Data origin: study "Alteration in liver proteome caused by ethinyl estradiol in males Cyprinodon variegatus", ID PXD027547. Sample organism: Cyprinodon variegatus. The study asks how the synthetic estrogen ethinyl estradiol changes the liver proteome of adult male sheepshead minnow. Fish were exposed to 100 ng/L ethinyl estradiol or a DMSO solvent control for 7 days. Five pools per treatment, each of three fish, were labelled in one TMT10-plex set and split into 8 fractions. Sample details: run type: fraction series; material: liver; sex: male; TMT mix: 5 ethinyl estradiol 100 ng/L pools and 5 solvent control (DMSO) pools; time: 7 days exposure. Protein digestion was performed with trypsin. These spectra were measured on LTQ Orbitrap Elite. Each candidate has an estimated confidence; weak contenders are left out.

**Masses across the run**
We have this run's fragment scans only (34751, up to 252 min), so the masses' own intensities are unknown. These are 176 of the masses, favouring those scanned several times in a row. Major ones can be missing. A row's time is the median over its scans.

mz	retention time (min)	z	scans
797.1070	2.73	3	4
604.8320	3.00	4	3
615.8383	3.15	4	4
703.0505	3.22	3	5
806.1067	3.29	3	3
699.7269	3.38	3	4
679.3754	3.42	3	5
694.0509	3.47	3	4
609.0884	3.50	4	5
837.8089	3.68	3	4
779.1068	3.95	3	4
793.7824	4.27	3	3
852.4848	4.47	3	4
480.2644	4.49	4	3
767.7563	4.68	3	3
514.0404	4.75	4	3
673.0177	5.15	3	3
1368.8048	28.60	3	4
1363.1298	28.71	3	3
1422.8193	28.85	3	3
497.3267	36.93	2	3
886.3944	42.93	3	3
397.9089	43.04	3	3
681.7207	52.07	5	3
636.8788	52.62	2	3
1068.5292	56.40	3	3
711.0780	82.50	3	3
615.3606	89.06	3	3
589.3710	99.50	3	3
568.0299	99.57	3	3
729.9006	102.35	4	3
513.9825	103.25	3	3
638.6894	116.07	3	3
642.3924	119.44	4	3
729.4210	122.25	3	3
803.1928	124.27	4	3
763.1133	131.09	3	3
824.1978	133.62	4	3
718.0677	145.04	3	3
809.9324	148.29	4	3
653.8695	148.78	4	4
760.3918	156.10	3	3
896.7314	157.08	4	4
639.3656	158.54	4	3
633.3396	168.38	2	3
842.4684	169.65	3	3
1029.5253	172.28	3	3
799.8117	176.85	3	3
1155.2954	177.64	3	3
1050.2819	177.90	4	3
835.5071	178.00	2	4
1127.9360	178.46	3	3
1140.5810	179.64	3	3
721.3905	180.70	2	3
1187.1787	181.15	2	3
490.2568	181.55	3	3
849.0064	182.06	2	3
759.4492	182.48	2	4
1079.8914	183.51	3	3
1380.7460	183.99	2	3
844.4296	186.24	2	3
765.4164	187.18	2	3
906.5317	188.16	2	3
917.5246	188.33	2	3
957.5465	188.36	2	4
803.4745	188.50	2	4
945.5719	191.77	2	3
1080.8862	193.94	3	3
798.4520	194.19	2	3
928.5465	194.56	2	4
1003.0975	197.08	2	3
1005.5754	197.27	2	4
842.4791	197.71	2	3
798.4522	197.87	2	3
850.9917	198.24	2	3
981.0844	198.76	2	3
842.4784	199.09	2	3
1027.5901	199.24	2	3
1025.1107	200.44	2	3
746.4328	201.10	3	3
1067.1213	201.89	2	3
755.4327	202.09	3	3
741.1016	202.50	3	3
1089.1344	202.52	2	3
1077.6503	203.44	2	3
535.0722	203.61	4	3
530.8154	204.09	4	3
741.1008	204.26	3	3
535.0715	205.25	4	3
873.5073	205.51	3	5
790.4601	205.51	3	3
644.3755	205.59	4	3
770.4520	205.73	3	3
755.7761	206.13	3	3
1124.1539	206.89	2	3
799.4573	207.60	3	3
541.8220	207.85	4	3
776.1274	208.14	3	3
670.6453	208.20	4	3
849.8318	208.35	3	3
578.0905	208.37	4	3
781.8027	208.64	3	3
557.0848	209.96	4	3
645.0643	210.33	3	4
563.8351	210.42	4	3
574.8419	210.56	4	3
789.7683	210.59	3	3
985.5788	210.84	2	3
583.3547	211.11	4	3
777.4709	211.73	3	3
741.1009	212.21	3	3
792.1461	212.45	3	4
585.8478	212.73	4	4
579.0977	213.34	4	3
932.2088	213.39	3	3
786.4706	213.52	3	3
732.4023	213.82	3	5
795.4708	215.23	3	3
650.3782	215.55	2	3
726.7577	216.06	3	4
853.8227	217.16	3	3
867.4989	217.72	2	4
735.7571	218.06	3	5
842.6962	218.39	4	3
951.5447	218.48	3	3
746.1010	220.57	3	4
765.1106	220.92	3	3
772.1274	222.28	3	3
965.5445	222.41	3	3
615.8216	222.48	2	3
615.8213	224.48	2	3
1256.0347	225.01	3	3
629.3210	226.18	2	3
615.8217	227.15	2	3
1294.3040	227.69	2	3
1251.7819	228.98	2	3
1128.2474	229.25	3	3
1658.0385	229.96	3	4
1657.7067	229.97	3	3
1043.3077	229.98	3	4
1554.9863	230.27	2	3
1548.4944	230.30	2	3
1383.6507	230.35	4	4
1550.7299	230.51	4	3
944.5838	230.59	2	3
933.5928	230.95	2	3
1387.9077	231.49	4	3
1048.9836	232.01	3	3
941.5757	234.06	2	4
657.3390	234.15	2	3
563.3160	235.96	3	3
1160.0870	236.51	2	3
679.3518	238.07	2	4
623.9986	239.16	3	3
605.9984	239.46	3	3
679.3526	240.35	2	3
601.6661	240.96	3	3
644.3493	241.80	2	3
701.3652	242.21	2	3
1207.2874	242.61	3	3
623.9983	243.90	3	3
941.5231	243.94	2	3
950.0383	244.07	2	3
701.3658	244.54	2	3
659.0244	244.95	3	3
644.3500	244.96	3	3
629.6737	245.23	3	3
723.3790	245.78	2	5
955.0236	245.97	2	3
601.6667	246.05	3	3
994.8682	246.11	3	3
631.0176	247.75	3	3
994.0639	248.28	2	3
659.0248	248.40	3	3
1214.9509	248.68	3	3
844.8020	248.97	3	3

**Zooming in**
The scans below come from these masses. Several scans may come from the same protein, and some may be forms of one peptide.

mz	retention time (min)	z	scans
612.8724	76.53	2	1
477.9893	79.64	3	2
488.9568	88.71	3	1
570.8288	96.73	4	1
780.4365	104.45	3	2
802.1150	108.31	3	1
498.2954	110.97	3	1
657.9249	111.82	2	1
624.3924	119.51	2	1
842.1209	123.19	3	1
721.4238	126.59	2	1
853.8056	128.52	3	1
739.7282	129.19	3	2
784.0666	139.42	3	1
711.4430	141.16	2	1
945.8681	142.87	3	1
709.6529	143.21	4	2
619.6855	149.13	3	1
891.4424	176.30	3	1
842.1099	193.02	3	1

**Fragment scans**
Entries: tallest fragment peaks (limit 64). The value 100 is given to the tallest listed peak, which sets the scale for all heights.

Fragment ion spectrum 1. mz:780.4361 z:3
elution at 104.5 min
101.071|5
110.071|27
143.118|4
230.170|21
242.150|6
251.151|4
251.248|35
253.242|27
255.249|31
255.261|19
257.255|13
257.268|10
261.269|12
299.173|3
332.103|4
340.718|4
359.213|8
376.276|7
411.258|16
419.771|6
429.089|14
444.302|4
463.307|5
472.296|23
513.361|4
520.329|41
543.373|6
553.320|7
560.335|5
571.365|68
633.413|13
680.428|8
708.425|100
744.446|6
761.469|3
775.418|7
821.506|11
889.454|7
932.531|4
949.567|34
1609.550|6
Putative peptide: [+229.1629]-EIVHLQIGQC[+57.0215]GNQIGSK[+229.1629] (99%)
Identified fragments: 708.425: b4 | 571.365: b3 | 520.329: y3 | 949.567: b6 | 110.071: imm. H | 472.296: b2 | 230.170: intact tag | 411.258: b5(2+) | 633.413: y4 | 821.506: b5 | 359.213: b1 | 680.428: a4 | 376.276: y1 | 242.150: internal LQ | 744.446: y5-17 | 543.373: a3 | 463.307: y2 | 560.335: b8(2+) | 101.071: imm. Q | 932.531: y7 | 444.302: a2 | 251.151: internal HL | 332.103: internal C[+57.0215]GN | 761.469: y5 | 299.173: internal QIG

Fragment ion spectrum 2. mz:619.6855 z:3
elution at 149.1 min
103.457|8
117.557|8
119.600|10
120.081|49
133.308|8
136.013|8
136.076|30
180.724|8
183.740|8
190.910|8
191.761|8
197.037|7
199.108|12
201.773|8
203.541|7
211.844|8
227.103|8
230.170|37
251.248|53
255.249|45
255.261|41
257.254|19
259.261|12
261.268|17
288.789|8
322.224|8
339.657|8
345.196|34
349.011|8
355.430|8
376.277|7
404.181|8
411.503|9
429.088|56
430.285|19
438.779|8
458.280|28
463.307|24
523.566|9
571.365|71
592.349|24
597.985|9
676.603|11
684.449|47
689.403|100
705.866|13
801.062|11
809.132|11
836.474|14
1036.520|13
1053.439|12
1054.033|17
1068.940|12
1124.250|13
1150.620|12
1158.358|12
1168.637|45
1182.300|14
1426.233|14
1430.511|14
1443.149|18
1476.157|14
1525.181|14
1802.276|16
Putative peptide: [+229.1629]-DLLLYSSFPESK[+229.1629] (99%)
Identified fragments: 689.403: y4 | 571.365: b3 | 120.081: imm. F | 684.449: b4 | 1168.637: b8 | 230.170: intact tag | 345.196: b1 | 136.076: imm. Y | 458.280: b2 | 463.307: y2 | 592.349: y3 | 430.285: a2 | 836.474: y5 | 199.108: internal PE-28 | 227.103: internal PE | 376.277: y1

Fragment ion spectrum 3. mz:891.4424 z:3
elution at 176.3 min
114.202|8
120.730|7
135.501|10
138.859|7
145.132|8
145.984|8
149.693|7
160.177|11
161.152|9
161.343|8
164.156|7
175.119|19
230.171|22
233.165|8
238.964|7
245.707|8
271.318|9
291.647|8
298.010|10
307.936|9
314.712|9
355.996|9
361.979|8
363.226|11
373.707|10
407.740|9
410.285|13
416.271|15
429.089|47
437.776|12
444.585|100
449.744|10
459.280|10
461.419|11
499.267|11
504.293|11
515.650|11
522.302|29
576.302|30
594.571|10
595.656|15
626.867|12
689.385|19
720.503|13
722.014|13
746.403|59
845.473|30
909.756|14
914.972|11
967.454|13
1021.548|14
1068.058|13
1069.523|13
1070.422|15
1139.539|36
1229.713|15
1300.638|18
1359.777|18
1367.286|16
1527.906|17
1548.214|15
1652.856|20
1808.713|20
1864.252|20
Putative peptide: [+229.1629]-VSC[+57.0215]LGVTNDGMAVATGSWDSFLR (90%)
Identified fragments: 746.403: b5 | 1139.539: y10 | 845.473: b6 | 576.302: b3 | 522.302: y4 | 230.171: intact tag | 689.385: b4 | 175.119: y1 | 416.271: b2 | 967.454: y8 | 504.293: y4-18

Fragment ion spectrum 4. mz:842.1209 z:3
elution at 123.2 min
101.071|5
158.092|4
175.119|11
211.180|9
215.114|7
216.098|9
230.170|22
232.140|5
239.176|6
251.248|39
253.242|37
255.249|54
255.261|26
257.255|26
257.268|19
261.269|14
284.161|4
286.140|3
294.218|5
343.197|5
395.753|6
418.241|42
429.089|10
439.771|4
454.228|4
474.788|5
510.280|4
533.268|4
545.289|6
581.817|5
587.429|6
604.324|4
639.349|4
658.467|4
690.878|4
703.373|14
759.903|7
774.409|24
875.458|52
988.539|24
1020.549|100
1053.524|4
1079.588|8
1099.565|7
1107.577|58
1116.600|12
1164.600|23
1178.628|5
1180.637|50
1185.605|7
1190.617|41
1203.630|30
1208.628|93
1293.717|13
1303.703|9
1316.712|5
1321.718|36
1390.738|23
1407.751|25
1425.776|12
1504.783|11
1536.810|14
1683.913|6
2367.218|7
Putative peptide: [+229.1629]-K[+229.1629]AC[+57.0215]SDSTLSQITAGLDSVGR (99%)
Identified fragments: 1020.549: b5 | 1208.628: b7 | 1107.577: b6 | 875.458: y9 | 1180.637: a7 | 418.241: y4 | 1190.617: b7-18 | 1321.718: b8 | 1203.630: y12 | 774.409: y8 | 988.539: y10 | 1390.738: b9-18 | 230.170: intact tag | 703.373: y7 | 1536.810: b10 | 1293.717: a8 | 1116.600: y11 | 175.119: y1 | 1504.783: y15 | 216.098: internal SQ | 1303.703: b8-18 | 1079.588: a6 | 759.903: b10-18(2+) | 215.114: y2-17 | 1099.565: y11-17 | 587.429: b1 | 545.289: b6-18(2+) | 232.140: y2 | 1316.712: y13 | 343.197: internal QIT | 101.071: imm. Q | 294.218: b1(2+) | 158.092: y1-17 | 533.268: y5 | 658.467: b2 | 286.140: internal GLD

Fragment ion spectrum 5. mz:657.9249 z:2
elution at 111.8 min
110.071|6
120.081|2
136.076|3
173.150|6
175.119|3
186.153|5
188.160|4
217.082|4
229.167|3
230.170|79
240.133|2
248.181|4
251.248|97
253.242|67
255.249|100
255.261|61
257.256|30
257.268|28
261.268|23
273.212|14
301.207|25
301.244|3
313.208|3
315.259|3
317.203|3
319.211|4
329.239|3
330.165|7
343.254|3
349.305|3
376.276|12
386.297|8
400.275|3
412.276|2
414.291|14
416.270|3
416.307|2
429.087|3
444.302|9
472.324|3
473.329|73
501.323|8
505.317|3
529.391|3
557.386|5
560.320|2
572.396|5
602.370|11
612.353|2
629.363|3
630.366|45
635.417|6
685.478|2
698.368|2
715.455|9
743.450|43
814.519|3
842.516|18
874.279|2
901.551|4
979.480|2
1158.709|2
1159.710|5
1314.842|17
Putative peptide: [+229.1629]-AISELVPK[+229.1629] (99%)
Identified fragments: 230.170: intact tag | 473.329: y2 | 630.366: b4 | 743.450: b5 | 301.207: b1 | 842.516: b6 | 1314.842: precursor | 414.291: b2 | 273.212: a1 | 376.276: y1 | 602.370: a4 | 715.455: a5 | 386.297: a2 | 501.323: b3 | 330.165: internal ISE | 572.396: y3 | 901.551: y6 | 814.519: y5 | 612.353: b4-18 | 685.478: y4

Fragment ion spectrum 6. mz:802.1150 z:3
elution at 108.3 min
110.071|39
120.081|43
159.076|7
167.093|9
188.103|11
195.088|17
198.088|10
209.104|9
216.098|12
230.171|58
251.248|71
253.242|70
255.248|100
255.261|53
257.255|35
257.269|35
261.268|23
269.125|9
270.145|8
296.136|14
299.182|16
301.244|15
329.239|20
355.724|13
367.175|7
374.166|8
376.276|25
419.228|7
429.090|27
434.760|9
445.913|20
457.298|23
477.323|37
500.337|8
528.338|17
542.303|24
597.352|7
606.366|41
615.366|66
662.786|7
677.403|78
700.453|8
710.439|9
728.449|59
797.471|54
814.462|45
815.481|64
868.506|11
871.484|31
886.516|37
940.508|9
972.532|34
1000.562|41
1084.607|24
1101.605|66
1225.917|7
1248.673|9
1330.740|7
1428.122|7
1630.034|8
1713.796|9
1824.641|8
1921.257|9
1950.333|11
Putative peptide: [+229.1629]-VQASLSANTFAITGHAETK[+229.1629] (99%)
Identified fragments: 677.403: y4 | 615.366: b4 | 1101.605: b9 | 815.481: b6 | 728.449: b5 | 230.171: intact tag | 797.471: b6-18 | 814.462: y5 | 120.081: imm. F | 606.366: y3 | 1000.562: b8 | 110.071: imm. H | 886.516: b7 | 477.323: y2 | 972.532: y7 | 871.484: y6 | 376.276: y1 | 457.298: b2 | 329.239: b1 | 528.338: b3 | 195.088: internal GH | 301.244: a1 | 296.136: internal TGH | 216.098: internal NT | 868.506: b7-18 | 188.103: internal NT-28 | 198.088: internal NT-18 | 1248.673: b10 | 209.104: internal HA | 167.093: internal GH-28 | 710.439: b5-18 | 374.166: internal SANT | 500.337: a3 | 700.453: a5 | 367.175: internal TGHA | 159.076: internal AS | 597.352: b4-18

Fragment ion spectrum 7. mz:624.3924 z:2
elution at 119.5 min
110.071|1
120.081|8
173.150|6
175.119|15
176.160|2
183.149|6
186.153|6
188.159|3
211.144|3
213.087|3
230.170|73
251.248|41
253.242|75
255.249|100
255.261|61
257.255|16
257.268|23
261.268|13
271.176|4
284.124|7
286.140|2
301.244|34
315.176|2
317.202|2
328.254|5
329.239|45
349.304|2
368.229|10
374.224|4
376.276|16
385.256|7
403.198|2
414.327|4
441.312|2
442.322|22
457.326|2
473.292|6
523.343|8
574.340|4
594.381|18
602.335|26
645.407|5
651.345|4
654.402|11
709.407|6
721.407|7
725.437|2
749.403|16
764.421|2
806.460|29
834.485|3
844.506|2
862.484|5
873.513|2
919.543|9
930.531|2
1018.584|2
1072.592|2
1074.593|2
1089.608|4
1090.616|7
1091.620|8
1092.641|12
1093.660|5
Putative peptide: [+229.1629]-VLPDAFK[+229.1629] (99%)
Identified fragments: 230.170: intact tag | 329.239: b1 | 301.244: a1 | 806.460: y5 | 442.322: b2 | 594.381: y3 | 376.276: y1 | 654.402: b4 | 919.543: y6 | 523.343: y2 | 120.081: imm. F | 284.124: internal PDA | 709.407: y4 | 414.327: a2 | 725.437: b5
Probably mixed in: [+229.1629]-SGVEFIPLR (2+, m/z 623.87): 175.119: y1 | 374.224: b2 | 385.256: y3 | 473.292: b3 | 602.335: b4 | 645.407: y5 | 749.403: b5 | 862.484: b6 | 873.513: y7

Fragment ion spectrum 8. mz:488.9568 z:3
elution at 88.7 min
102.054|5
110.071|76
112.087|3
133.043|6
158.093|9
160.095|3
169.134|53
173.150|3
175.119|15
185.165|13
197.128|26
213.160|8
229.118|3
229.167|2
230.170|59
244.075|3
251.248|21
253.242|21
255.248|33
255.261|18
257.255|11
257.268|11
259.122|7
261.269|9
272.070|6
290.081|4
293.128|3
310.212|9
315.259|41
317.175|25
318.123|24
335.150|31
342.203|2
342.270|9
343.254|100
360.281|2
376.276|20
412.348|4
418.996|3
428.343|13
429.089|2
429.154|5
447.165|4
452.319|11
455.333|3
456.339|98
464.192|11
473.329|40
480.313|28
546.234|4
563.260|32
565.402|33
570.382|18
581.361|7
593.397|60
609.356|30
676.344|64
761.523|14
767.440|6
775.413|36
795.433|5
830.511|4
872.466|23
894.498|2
Putative peptide: [+229.1629]-ILHPVIVEC[+57.0215]R (99%)
Identified fragments: 343.254: b1 | 456.339: b2 | 110.071: imm. H | 676.344: y5 | 593.397: b3 | 230.170: intact tag | 169.134: internal PV-28 | 315.259: a1 | 775.413: y6 | 565.402: a3 | 563.260: y4 | 335.150: y2 | 197.128: internal PV | 318.123: y2-17 | 872.466: y7 | 175.119: y1 | 185.165: internal VI-28 | 428.343: a2 | 464.192: y3 | 158.093: y1-17 | 310.212: internal PVI | 213.160: internal VI | 133.043: imm. C(cam) | 272.070: internal EC[+57.0215]-18 | 102.054: imm. E | 290.081: internal EC[+57.0215] | 546.234: y4-17 | 447.165: y3-17 | 112.087: imm. R-17 | 229.118: internal VE | 342.203: internal IVE

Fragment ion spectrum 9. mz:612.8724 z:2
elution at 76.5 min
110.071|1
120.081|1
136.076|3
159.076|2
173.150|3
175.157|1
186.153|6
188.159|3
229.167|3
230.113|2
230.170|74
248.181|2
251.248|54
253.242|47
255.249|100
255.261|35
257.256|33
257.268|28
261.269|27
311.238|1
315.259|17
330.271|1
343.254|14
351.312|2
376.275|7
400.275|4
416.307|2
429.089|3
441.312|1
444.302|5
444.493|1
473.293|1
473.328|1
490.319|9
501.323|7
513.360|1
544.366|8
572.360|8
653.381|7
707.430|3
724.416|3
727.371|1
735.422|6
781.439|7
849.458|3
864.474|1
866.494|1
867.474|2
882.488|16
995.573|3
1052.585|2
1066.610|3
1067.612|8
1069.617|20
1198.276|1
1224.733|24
Putative peptide: unknown

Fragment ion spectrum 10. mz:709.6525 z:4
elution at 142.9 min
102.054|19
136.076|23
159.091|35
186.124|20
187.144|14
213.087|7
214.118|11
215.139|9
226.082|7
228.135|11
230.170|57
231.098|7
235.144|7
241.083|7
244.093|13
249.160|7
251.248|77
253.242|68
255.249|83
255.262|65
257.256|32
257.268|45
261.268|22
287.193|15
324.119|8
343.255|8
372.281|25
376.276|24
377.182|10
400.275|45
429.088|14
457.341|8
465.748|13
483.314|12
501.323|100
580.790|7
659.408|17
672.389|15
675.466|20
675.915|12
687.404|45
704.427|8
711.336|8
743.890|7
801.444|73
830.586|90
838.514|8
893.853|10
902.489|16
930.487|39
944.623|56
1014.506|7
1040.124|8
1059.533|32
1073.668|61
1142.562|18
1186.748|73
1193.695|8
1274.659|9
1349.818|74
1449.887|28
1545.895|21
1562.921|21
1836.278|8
Putative peptide: [+229.1629]-GITWNEETLNVYLENPK[+229.1629]K[+229.1629] (99%)
Identified fragments: 501.323: b3 | 830.586: y3 | 1349.818: y7 | 801.444: b5 | 1186.748: y6 | 1073.668: y5 | 230.170: intact tag | 944.623: y4 | 400.275: b2 | 687.404: b4 | 930.487: b6 | 159.091: imm. W | 1059.533: b7 | 372.281: a2 | 376.276: y1 | 136.076: imm. Y | 1545.895: y9-17 | 1562.921: y9 | 186.124: internal NV-28 | 102.054: imm. E | 1142.562: b8-18 | 659.408: a4 | 902.489: a6 | 287.193: b1 | 187.144: internal IT-28 | 244.093: internal NE | 483.314: b3-18 | 214.118: internal NV | 228.135: internal LN | 377.182: internal NVY | 215.139: internal IT | 838.514: y10(2+) | 231.098: internal ET | 213.087: internal ET-18 | 226.082: internal NE-18

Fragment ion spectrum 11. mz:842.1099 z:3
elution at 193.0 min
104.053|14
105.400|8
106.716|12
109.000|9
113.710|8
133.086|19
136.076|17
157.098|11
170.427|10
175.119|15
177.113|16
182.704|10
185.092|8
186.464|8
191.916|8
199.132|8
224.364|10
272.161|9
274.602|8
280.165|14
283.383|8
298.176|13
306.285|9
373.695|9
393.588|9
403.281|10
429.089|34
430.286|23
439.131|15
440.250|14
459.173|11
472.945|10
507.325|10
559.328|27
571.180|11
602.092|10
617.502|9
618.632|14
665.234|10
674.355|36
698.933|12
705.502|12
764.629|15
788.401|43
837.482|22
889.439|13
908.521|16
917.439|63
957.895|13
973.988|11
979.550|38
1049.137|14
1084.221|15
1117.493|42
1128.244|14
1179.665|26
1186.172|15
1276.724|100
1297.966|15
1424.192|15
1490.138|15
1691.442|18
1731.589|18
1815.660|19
Putative peptide: [+229.1629]-SLEDNEMSLPSLAAAYTTILR (99%)
Identified fragments: 1276.724: y12 | 917.439: b6 | 788.401: b5 | 1117.493: b8-18 | 979.550: y9 | 674.355: b4 | 559.328: b3 | 1179.665: y11 | 430.286: b2 | 837.482: y7 | 136.076: imm. Y | 908.521: y8 | 175.119: y1 | 104.053: imm. M | 280.165: internal SLP-18 | 440.250: internal PSLAA | 298.176: internal SLP | 157.098: internal PS-28 | 272.161: internal SLA | 185.092: internal PS

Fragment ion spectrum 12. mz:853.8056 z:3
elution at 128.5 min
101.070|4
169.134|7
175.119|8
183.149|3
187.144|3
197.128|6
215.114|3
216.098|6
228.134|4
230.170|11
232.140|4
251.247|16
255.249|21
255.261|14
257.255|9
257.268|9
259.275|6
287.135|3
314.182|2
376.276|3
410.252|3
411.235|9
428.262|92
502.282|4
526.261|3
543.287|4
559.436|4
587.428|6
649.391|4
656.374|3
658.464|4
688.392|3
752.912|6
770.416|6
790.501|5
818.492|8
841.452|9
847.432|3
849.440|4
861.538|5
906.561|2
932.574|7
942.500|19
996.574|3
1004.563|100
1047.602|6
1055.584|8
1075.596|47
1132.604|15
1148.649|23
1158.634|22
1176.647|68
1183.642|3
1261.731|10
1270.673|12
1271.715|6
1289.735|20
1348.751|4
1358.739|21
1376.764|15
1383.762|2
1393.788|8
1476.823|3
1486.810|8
Putative peptide: [+229.1629]-K[+229.1629]AC[+57.0215]ADATLSQITANIDPVGR (99%)
Identified fragments: 1004.563: b5 | 428.262: y4 | 1176.647: b7 | 1075.596: b6 | 1148.649: a7 | 1158.634: b7-18 | 1358.739: b9-18 | 1289.735: b8 | 942.500: y9 | 1376.764: b9 | 1270.673: y12 | 230.170: intact tag | 1261.731: a8 | 411.235: y4-17 | 841.452: y8 | 1055.584: y10 | 818.492: b3 | 1486.810: b10-18 | 175.119: y1 | 169.134: internal PV-28 | 1047.602: a6 | 216.098: internal SQ | 197.128: internal PV | 770.416: y7 | 1271.715: b8-18 | 587.428: b1 | 752.912: b10(2+) | 790.501: a3 | 658.464: b2 | 232.140: y2 | 543.287: y5 | 559.436: a1 | 101.070: imm. Q | 228.134: internal NI | 287.135: internal TAN | 1183.642: y11 | 215.114: y2-17 | 656.374: y6 | 410.252: y4-18 | 526.261: y5-17 | 1383.762: y13 | 314.182: y3-17

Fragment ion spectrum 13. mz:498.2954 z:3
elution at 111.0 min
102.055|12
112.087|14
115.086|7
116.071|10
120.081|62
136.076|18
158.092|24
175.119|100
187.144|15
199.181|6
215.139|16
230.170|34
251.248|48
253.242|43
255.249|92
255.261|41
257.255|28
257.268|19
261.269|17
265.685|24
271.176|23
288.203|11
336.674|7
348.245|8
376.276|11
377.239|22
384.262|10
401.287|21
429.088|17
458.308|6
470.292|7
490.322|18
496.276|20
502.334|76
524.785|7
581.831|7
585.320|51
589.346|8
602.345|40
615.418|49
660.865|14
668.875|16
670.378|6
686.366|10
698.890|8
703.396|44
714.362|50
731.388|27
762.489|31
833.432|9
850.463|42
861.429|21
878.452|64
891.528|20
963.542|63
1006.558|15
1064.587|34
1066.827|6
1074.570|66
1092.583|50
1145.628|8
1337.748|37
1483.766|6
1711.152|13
Putative peptide: [+229.1629]-TRDEFLTLIR (99%)
Identified fragments: 175.119: y1 | 502.334: y4 | 1074.570: b7-18 | 878.452: b5 | 120.081: imm. F | 585.320: b3-17 | 714.362: b4-17 | 1092.583: b7 | 615.418: y5 | 703.396: a4 | 850.463: a5 | 602.345: b3 | 230.170: intact tag | 1064.587: a7 | 762.489: y6 | 731.388: b4 | 158.092: y1-17 | 271.176: y2-17 | 401.287: y3 | 861.429: b5-17 | 496.276: b6(2+) | 891.528: y7 | 215.139: internal LT | 187.144: internal LT-28 | 1006.558: y8 | 112.087: imm. R-17 | 102.055: imm. E | 288.203: y2 | 384.262: y3-17 | 1145.628: y9-17 | 581.831: y9(2+) | 470.292: b2-17

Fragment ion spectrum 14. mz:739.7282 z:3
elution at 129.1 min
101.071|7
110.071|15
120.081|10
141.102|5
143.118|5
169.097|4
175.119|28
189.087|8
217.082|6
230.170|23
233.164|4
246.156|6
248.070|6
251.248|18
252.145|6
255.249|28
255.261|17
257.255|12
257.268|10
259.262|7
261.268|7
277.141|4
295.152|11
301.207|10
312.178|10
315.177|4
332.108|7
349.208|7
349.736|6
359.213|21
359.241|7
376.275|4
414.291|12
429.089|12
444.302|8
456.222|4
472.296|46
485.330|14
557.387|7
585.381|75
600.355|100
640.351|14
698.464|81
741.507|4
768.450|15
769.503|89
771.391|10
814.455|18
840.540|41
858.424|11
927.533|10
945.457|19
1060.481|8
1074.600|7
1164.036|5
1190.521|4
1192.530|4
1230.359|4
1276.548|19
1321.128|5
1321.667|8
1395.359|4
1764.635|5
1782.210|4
Putative peptide: [+229.1629]-ALADPAQSC[+57.0215]FINNQVLAR (99%)
Identified fragments: 600.355: b4 | 175.119: y1 | 230.170: intact tag | 814.455: y7 | 768.450: b6 | 485.330: b3 | 414.291: b2 | 927.533: y8 | 120.081: imm. F | 301.207: b1 | 1321.667: y11 | 101.071: imm. Q | 359.241: y3 | 1074.600: y9 | 246.156: y2 | 456.222: internal NNQV

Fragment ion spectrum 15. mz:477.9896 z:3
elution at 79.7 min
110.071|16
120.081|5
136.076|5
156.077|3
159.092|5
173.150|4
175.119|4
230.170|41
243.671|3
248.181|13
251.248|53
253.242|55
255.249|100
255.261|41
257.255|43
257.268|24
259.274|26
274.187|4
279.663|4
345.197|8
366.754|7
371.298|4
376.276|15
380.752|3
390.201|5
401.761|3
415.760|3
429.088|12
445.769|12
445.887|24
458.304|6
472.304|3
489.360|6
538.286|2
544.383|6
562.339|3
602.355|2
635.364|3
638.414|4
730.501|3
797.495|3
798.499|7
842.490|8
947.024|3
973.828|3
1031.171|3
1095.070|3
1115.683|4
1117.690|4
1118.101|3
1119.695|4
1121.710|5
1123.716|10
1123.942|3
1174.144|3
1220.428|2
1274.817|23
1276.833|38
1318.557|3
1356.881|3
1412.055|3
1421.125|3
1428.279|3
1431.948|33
Putative peptide: [+229.1629]-DK[+229.1629]AGLLK[+229.1629] (80%)
Identified fragments: 230.170: intact tag | 1431.948: precursor | 376.276: y1 | 345.197: b1 | 489.360: y2 | 544.383: y6(2+) | 730.501: y5 | 415.760: b4(2+) | 472.304: b5(2+)

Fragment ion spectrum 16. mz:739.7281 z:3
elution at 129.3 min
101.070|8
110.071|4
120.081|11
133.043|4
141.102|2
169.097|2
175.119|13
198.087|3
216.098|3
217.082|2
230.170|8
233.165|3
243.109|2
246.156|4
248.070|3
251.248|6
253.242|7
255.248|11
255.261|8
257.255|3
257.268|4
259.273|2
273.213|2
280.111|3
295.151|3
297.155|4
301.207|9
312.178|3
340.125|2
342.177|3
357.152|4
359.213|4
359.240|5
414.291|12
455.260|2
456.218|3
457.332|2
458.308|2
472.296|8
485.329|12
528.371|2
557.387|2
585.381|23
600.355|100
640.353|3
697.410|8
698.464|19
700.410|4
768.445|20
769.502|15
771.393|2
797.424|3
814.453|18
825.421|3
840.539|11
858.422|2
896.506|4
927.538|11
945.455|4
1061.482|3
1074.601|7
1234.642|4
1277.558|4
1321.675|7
Same precursor as scan 14 and at about the same time. Recurring here: that scan's b6, y1, y2, y3, y7, y8, y9 and y11.
Putative peptide: [+229.1629]-ALADPAQSC[+57.0215]FINNQVLAR (99%)
Identified fragments: 600.355: b4 | 768.445: b6 | 814.453: y7 | 175.119: y1 | 485.329: b3 | 414.291: b2 | 927.538: y8 | 120.081: imm. F | 301.207: b1 | 697.410: b5 | 230.170: intact tag | 101.070: imm. Q | 1074.601: y9 | 1321.675: y11 | 359.240: y3 | 133.043: imm. C(cam) | 357.152: internal NNQ | 1234.642: y10 | 297.155: internal PAQ | 896.506: b7 | 700.410: y6 | 246.156: y2 | 198.087: internal QS-18 | 248.070: internal SC[+57.0215] | 216.098: internal QS | 797.424: y7-17 | 342.177: internal INN | 456.218: internal NNQV | 169.097: internal PA | 243.109: internal NQ | 273.213: a1 | 455.260: internal NQVL | 458.308: y4 | 141.102: internal PA-28 | 457.332: a3

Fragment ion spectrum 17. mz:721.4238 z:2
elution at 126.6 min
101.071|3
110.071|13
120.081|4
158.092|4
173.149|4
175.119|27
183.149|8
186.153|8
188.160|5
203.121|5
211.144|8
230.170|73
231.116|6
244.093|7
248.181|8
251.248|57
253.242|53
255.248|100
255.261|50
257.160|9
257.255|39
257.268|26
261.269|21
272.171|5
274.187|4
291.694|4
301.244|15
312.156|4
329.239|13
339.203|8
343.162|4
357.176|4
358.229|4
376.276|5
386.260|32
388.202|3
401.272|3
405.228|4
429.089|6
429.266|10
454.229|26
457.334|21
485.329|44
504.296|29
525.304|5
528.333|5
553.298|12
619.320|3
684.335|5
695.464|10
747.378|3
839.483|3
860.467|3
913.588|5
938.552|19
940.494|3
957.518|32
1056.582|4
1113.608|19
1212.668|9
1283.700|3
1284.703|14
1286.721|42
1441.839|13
Putative peptide: [+229.1629]-VGVPLQDVMVR (99%)
Identified fragments: 230.170: intact tag | 485.329: b3 | 386.260: b2 | 957.518: y8 | 504.296: y4 | 175.119: y1 | 454.229: internal PLQD | 457.334: a3 | 1113.608: y10 | 938.552: b7 | 301.244: a1 | 1441.839: precursor | 329.239: b1 | 553.298: internal PLQDV | 695.464: b5 | 257.160: y2-17 | 339.203: internal PLQ | 684.335: internal PLQDVM | 158.092: y1-17 | 405.228: y3 | 274.187: y2 | 343.162: internal QDV | 1056.582: y9 | 357.176: internal LQD | 101.071: imm. Q | 388.202: y3-17 | 860.467: y7 | 619.320: y5 | 940.494: y8-17 | 747.378: y6

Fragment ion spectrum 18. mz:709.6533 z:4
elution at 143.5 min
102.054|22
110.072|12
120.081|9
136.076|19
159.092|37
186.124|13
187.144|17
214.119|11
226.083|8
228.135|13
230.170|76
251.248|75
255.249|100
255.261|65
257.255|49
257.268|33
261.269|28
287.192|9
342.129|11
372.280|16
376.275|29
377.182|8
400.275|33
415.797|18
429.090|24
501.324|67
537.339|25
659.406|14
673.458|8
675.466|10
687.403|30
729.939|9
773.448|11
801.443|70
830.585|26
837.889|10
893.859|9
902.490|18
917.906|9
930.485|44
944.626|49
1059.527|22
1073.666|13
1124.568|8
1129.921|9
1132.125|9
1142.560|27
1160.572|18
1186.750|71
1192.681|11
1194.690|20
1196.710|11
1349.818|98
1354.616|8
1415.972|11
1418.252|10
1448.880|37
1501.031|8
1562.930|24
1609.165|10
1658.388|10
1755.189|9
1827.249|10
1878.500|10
The same precursor as scan 10. Shared peaks include scan 10's b7, y1, y3, y4, y5, y6, y7 and y9.
Putative peptide: [+229.1629]-GITWNEETLNVYLENPK[+229.1629]K[+229.1629] (99%)
Identified fragments: 1349.818: y7 | 230.170: intact tag | 1186.750: y6 | 801.443: b5 | 501.324: b3 | 944.626: y4 | 930.485: b6 | 1448.880: y8 | 159.092: imm. W | 400.275: b2 | 687.403: b4 | 376.275: y1 | 1142.560: b8-18 | 830.585: y3 | 537.339: y5(2+) | 1562.930: y9 | 102.054: imm. E | 1059.527: b7 | 136.076: imm. Y | 1160.572: b8 | 415.797: y3(2+) | 902.490: a6 | 372.280: a2 | 659.406: a4 | 1073.666: y5 | 186.124: internal NV-28 | 228.135: internal LN | 214.119: internal NV | 773.448: y9-17(2+) | 287.192: b1 | 377.182: internal NVY

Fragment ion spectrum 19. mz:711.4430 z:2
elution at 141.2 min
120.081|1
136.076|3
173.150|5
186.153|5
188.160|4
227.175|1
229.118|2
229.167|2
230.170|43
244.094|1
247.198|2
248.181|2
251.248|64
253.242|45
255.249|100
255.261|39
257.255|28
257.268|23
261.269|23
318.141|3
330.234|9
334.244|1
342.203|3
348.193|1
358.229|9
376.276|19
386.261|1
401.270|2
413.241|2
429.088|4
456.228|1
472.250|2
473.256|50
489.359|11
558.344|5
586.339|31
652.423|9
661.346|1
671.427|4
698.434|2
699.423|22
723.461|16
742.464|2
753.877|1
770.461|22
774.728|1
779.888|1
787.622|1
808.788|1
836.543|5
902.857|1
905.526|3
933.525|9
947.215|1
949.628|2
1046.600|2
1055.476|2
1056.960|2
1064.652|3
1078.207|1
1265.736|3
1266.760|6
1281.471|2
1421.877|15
Putative peptide: [+229.1629]-QDLIAYLK[+229.1629] (99%)
Identified fragments: 473.256: b2 | 230.170: intact tag | 586.339: b3 | 770.461: b5 | 699.423: b4 | 376.276: y1 | 723.461: y4 | 1421.877: precursor | 489.359: y2 | 358.229: b1 | 330.234: a1 | 652.423: y3 | 933.525: b6 | 558.344: a3 | 836.543: y5 | 671.427: a4 | 1064.652: y7 | 136.076: imm. Y | 905.526: a6 | 342.203: internal DLI | 413.241: internal DLIA | 949.628: y6 | 1046.600: b7 | 742.464: a5 | 348.193: internal IAY | 456.228: b2-17

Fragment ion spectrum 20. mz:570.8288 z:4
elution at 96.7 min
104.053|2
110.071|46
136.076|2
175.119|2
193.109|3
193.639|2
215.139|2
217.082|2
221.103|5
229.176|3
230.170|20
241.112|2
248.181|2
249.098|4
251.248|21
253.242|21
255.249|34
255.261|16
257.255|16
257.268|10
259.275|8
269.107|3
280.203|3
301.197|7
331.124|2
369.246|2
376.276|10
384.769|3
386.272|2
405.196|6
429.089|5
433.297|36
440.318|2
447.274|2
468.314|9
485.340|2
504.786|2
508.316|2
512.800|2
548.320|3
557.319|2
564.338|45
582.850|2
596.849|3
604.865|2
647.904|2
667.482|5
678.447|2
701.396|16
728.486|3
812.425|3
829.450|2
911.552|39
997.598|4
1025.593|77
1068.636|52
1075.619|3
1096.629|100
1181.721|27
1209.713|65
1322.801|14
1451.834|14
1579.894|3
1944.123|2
Putative peptide: [+229.1629]-RVPLTDNALIEQHMGK[+229.1629] (99%)
Identified fragments: 1096.629: b8 | 1025.593: b7 | 1209.713: b9 | 1068.636: a8 | 110.071: imm. H | 564.338: y3 | 911.552: b6 | 433.297: y2 | 1181.721: a9 | 230.170: intact tag | 701.396: y4 | 1322.801: b10 | 1451.834: b11 | 376.276: y1 | 468.314: b2-17 | 997.598: a7 | 269.107: internal HM | 812.425: y5-17 | 1579.894: b12 | 596.849: b9-17(2+) | 678.447: b4-17 | 447.274: b6-18(2+) | 193.639: b1(2+) | 386.272: b1 | 215.139: internal LT | 104.053: imm. M | 331.124: internal TDN | 217.082: internal TD | 504.786: b7-17(2+) | 829.450: y5 | 241.112: internal HM-28 | 485.340: b2

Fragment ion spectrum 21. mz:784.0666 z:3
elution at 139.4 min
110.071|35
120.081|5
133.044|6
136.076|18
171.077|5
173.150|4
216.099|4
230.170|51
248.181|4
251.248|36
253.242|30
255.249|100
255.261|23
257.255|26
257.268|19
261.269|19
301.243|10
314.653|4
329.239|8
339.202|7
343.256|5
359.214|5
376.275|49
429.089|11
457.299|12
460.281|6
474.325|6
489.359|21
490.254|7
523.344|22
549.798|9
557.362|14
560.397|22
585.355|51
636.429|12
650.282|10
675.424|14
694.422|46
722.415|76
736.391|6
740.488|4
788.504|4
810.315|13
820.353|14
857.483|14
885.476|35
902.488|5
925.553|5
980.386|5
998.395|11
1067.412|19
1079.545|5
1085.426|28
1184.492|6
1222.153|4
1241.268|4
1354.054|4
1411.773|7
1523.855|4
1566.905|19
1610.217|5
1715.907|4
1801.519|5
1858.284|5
Putative peptide: [+229.1629]-EMC[+57.0215]C[+57.0215]TSSVLQSTTLFK[+229.1629] (99%)
Identified fragments: 230.170: intact tag | 376.275: y1 | 1085.426: b7 | 523.344: y2 | 1067.412: b7-18 | 810.315: b4 | 636.429: y3 | 998.395: b6 | 650.282: b3 | 490.254: b2 | 133.044: imm. C(cam) | 1184.492: b8 | 925.553: y6 | 980.386: b6-18 | 120.081: imm. F | 359.214: b1 | 1523.855: y12-17

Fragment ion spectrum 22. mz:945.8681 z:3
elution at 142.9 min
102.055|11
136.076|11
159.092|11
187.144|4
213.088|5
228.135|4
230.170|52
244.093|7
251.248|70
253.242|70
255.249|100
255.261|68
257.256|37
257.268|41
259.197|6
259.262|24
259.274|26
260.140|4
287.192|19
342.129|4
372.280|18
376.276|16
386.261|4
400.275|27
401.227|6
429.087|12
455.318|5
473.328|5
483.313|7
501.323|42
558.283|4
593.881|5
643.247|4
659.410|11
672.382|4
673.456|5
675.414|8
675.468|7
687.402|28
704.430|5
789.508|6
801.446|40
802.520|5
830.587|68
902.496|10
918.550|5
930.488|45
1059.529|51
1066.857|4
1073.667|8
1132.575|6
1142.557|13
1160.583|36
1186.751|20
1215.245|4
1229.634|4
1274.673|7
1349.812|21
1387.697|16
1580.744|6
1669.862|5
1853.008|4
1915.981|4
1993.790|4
The same neutral mass as scan 10, in a different charge state and at about the same time. Recurring here: that scan's b5, b6, b7, y1, y3, y5, y6 and y7.
Putative peptide: [+229.1629]-GITWNEETLNVYLENPK[+229.1629]K[+229.1629] (99%)
Identified fragments: 830.587: y3 | 230.170: intact tag | 1059.529: b7 | 930.488: b6 | 501.323: b3 | 801.446: b5 | 1160.583: b8 | 687.402: b4 | 400.275: b2 | 1349.812: y7 | 1186.751: y6 | 287.192: b1 | 372.280: a2 | 1387.697: b10 | 376.276: y1 | 1142.557: b8-18 | 136.076: imm. Y | 659.410: a4 | 159.092: imm. W | 102.055: imm. E | 902.496: a6 | 675.414: y7(2+) | 1073.667: y5 | 483.313: b3-18 | 244.093: internal NE | 259.197: a1 | 1132.575: a8 | 593.881: y6(2+) | 473.328: a3 | 455.318: internal PK[+229.1629] | 228.135: internal LN

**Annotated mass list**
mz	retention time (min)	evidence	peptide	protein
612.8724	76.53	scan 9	not assigned	-
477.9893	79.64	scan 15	[+229.1629]-DK[+229.1629]AGLLK[+229.1629] (uncertain)	Ribosomal protein L7-like 1 (A0A3Q2G865), if the peptide is right
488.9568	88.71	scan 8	[+229.1629]-ILHPVIVEC[+57.0215]R	Xaa-Pro dipeptidase (A0A3Q2CCY3)
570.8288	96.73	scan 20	[+229.1629]-RVPLTDNALIEQHMGK[+229.1629]	Ribosomal protein L7-like 1 (A0A3Q2G865)
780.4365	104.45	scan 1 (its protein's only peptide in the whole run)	[+229.1629]-EIVHLQIGQC[+57.0215]GNQIGSK[+229.1629]	Tubulin beta chain-like (A0A3Q2GFF2) (rests on one peptide)
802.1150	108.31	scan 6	[+229.1629]-VQASLSANTFAITGHAETK[+229.1629]	Transcription factor BTF3 (A0A3Q2GJR8)
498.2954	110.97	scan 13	[+229.1629]-TRDEFLTLIR	GTP cyclohydrolase 1 (A0A3Q2DTT9)
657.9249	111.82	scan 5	[+229.1629]-AISELVPK[+229.1629]	V-type proton ATPase subunit (A0A3Q2FKR7)
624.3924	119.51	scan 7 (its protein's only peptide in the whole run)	[+229.1629]-VLPDAFK[+229.1629]	Ig-like domain-containing protein (A0A3Q2CJA8) (rests on one peptide)
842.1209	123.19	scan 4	[+229.1629]-K[+229.1629]AC[+57.0215]SDSTLSQITAGLDSVGR	a variant or close relative of Guanine nucleotide binding protein (G protein), beta polypeptide 1a (A0A3Q2E2V2)
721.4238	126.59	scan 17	[+229.1629]-VGVPLQDVMVR	Aspartyl aminopeptidase (A0A3Q2CGC0)
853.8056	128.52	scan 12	[+229.1629]-K[+229.1629]AC[+57.0215]ADATLSQITANIDPVGR	Guanine nucleotide binding protein (G protein), beta polypeptide 1a (A0A3Q2E2V2)
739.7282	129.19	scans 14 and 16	[+229.1629]-ALADPAQSC[+57.0215]FINNQVLAR	Xaa-Pro dipeptidase (A0A3Q2CCY3)
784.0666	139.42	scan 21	[+229.1629]-EMC[+57.0215]C[+57.0215]TSSVLQSTTLFK[+229.1629]	Aspartyl aminopeptidase (A0A3Q2CGC0)
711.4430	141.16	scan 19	[+229.1629]-QDLIAYLK[+229.1629]	a variant or close relative of Cytochrome c, somatic b (A0A3Q2CAD7)
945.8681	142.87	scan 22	[+229.1629]-GITWNEETLNVYLENPK[+229.1629]K[+229.1629]	Cytochrome c, somatic b (A0A3Q2CAD7)
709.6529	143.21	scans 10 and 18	[+229.1629]-GITWNEETLNVYLENPK[+229.1629]K[+229.1629]	Cytochrome c, somatic b (A0A3Q2CAD7)
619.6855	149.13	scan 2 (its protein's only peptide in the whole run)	[+229.1629]-DLLLYSSFPESK[+229.1629]	Syntrophin alpha 1 (A0A3Q2FEF8) (rests on one peptide)
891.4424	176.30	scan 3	[+229.1629]-VSC[+57.0215]LGVTNDGMAVATGSWDSFLR	a variant or close relative of Guanine nucleotide binding protein (G protein), beta polypeptide 1a (A0A3Q2E2V2)
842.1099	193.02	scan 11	[+229.1629]-SLEDNEMSLPSLAAAYTTILR	GTP cyclohydrolase 1 (A0A3Q2DTT9)

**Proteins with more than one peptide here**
- Scans 3, 4 and 12: 3 peptides of Guanine nucleotide binding protein (G protein), beta polypeptide 1a (A0A3Q2E2V2) or of its close relatives.
- Scans 8, 14 and 16: 2 peptides of Xaa-Pro dipeptidase (A0A3Q2CCY3). These scans cover residues 186-195 and 436-453 of its 500 residues.
- Scans 10, 18, 19 and 22: 2 peptides of Cytochrome c, somatic b (A0A3Q2CAD7) or of its close relatives.
- Scans 11 and 13: 2 peptides of GTP cyclohydrolase 1 (A0A3Q2DTT9). These scans cover residues 64-84 and 244-253 of its 254 residues.
- Scans 17 and 21: 2 peptides of Aspartyl aminopeptidase (A0A3Q2CGC0). These scans cover residues 395-405 and 441-456 of its 462 residues.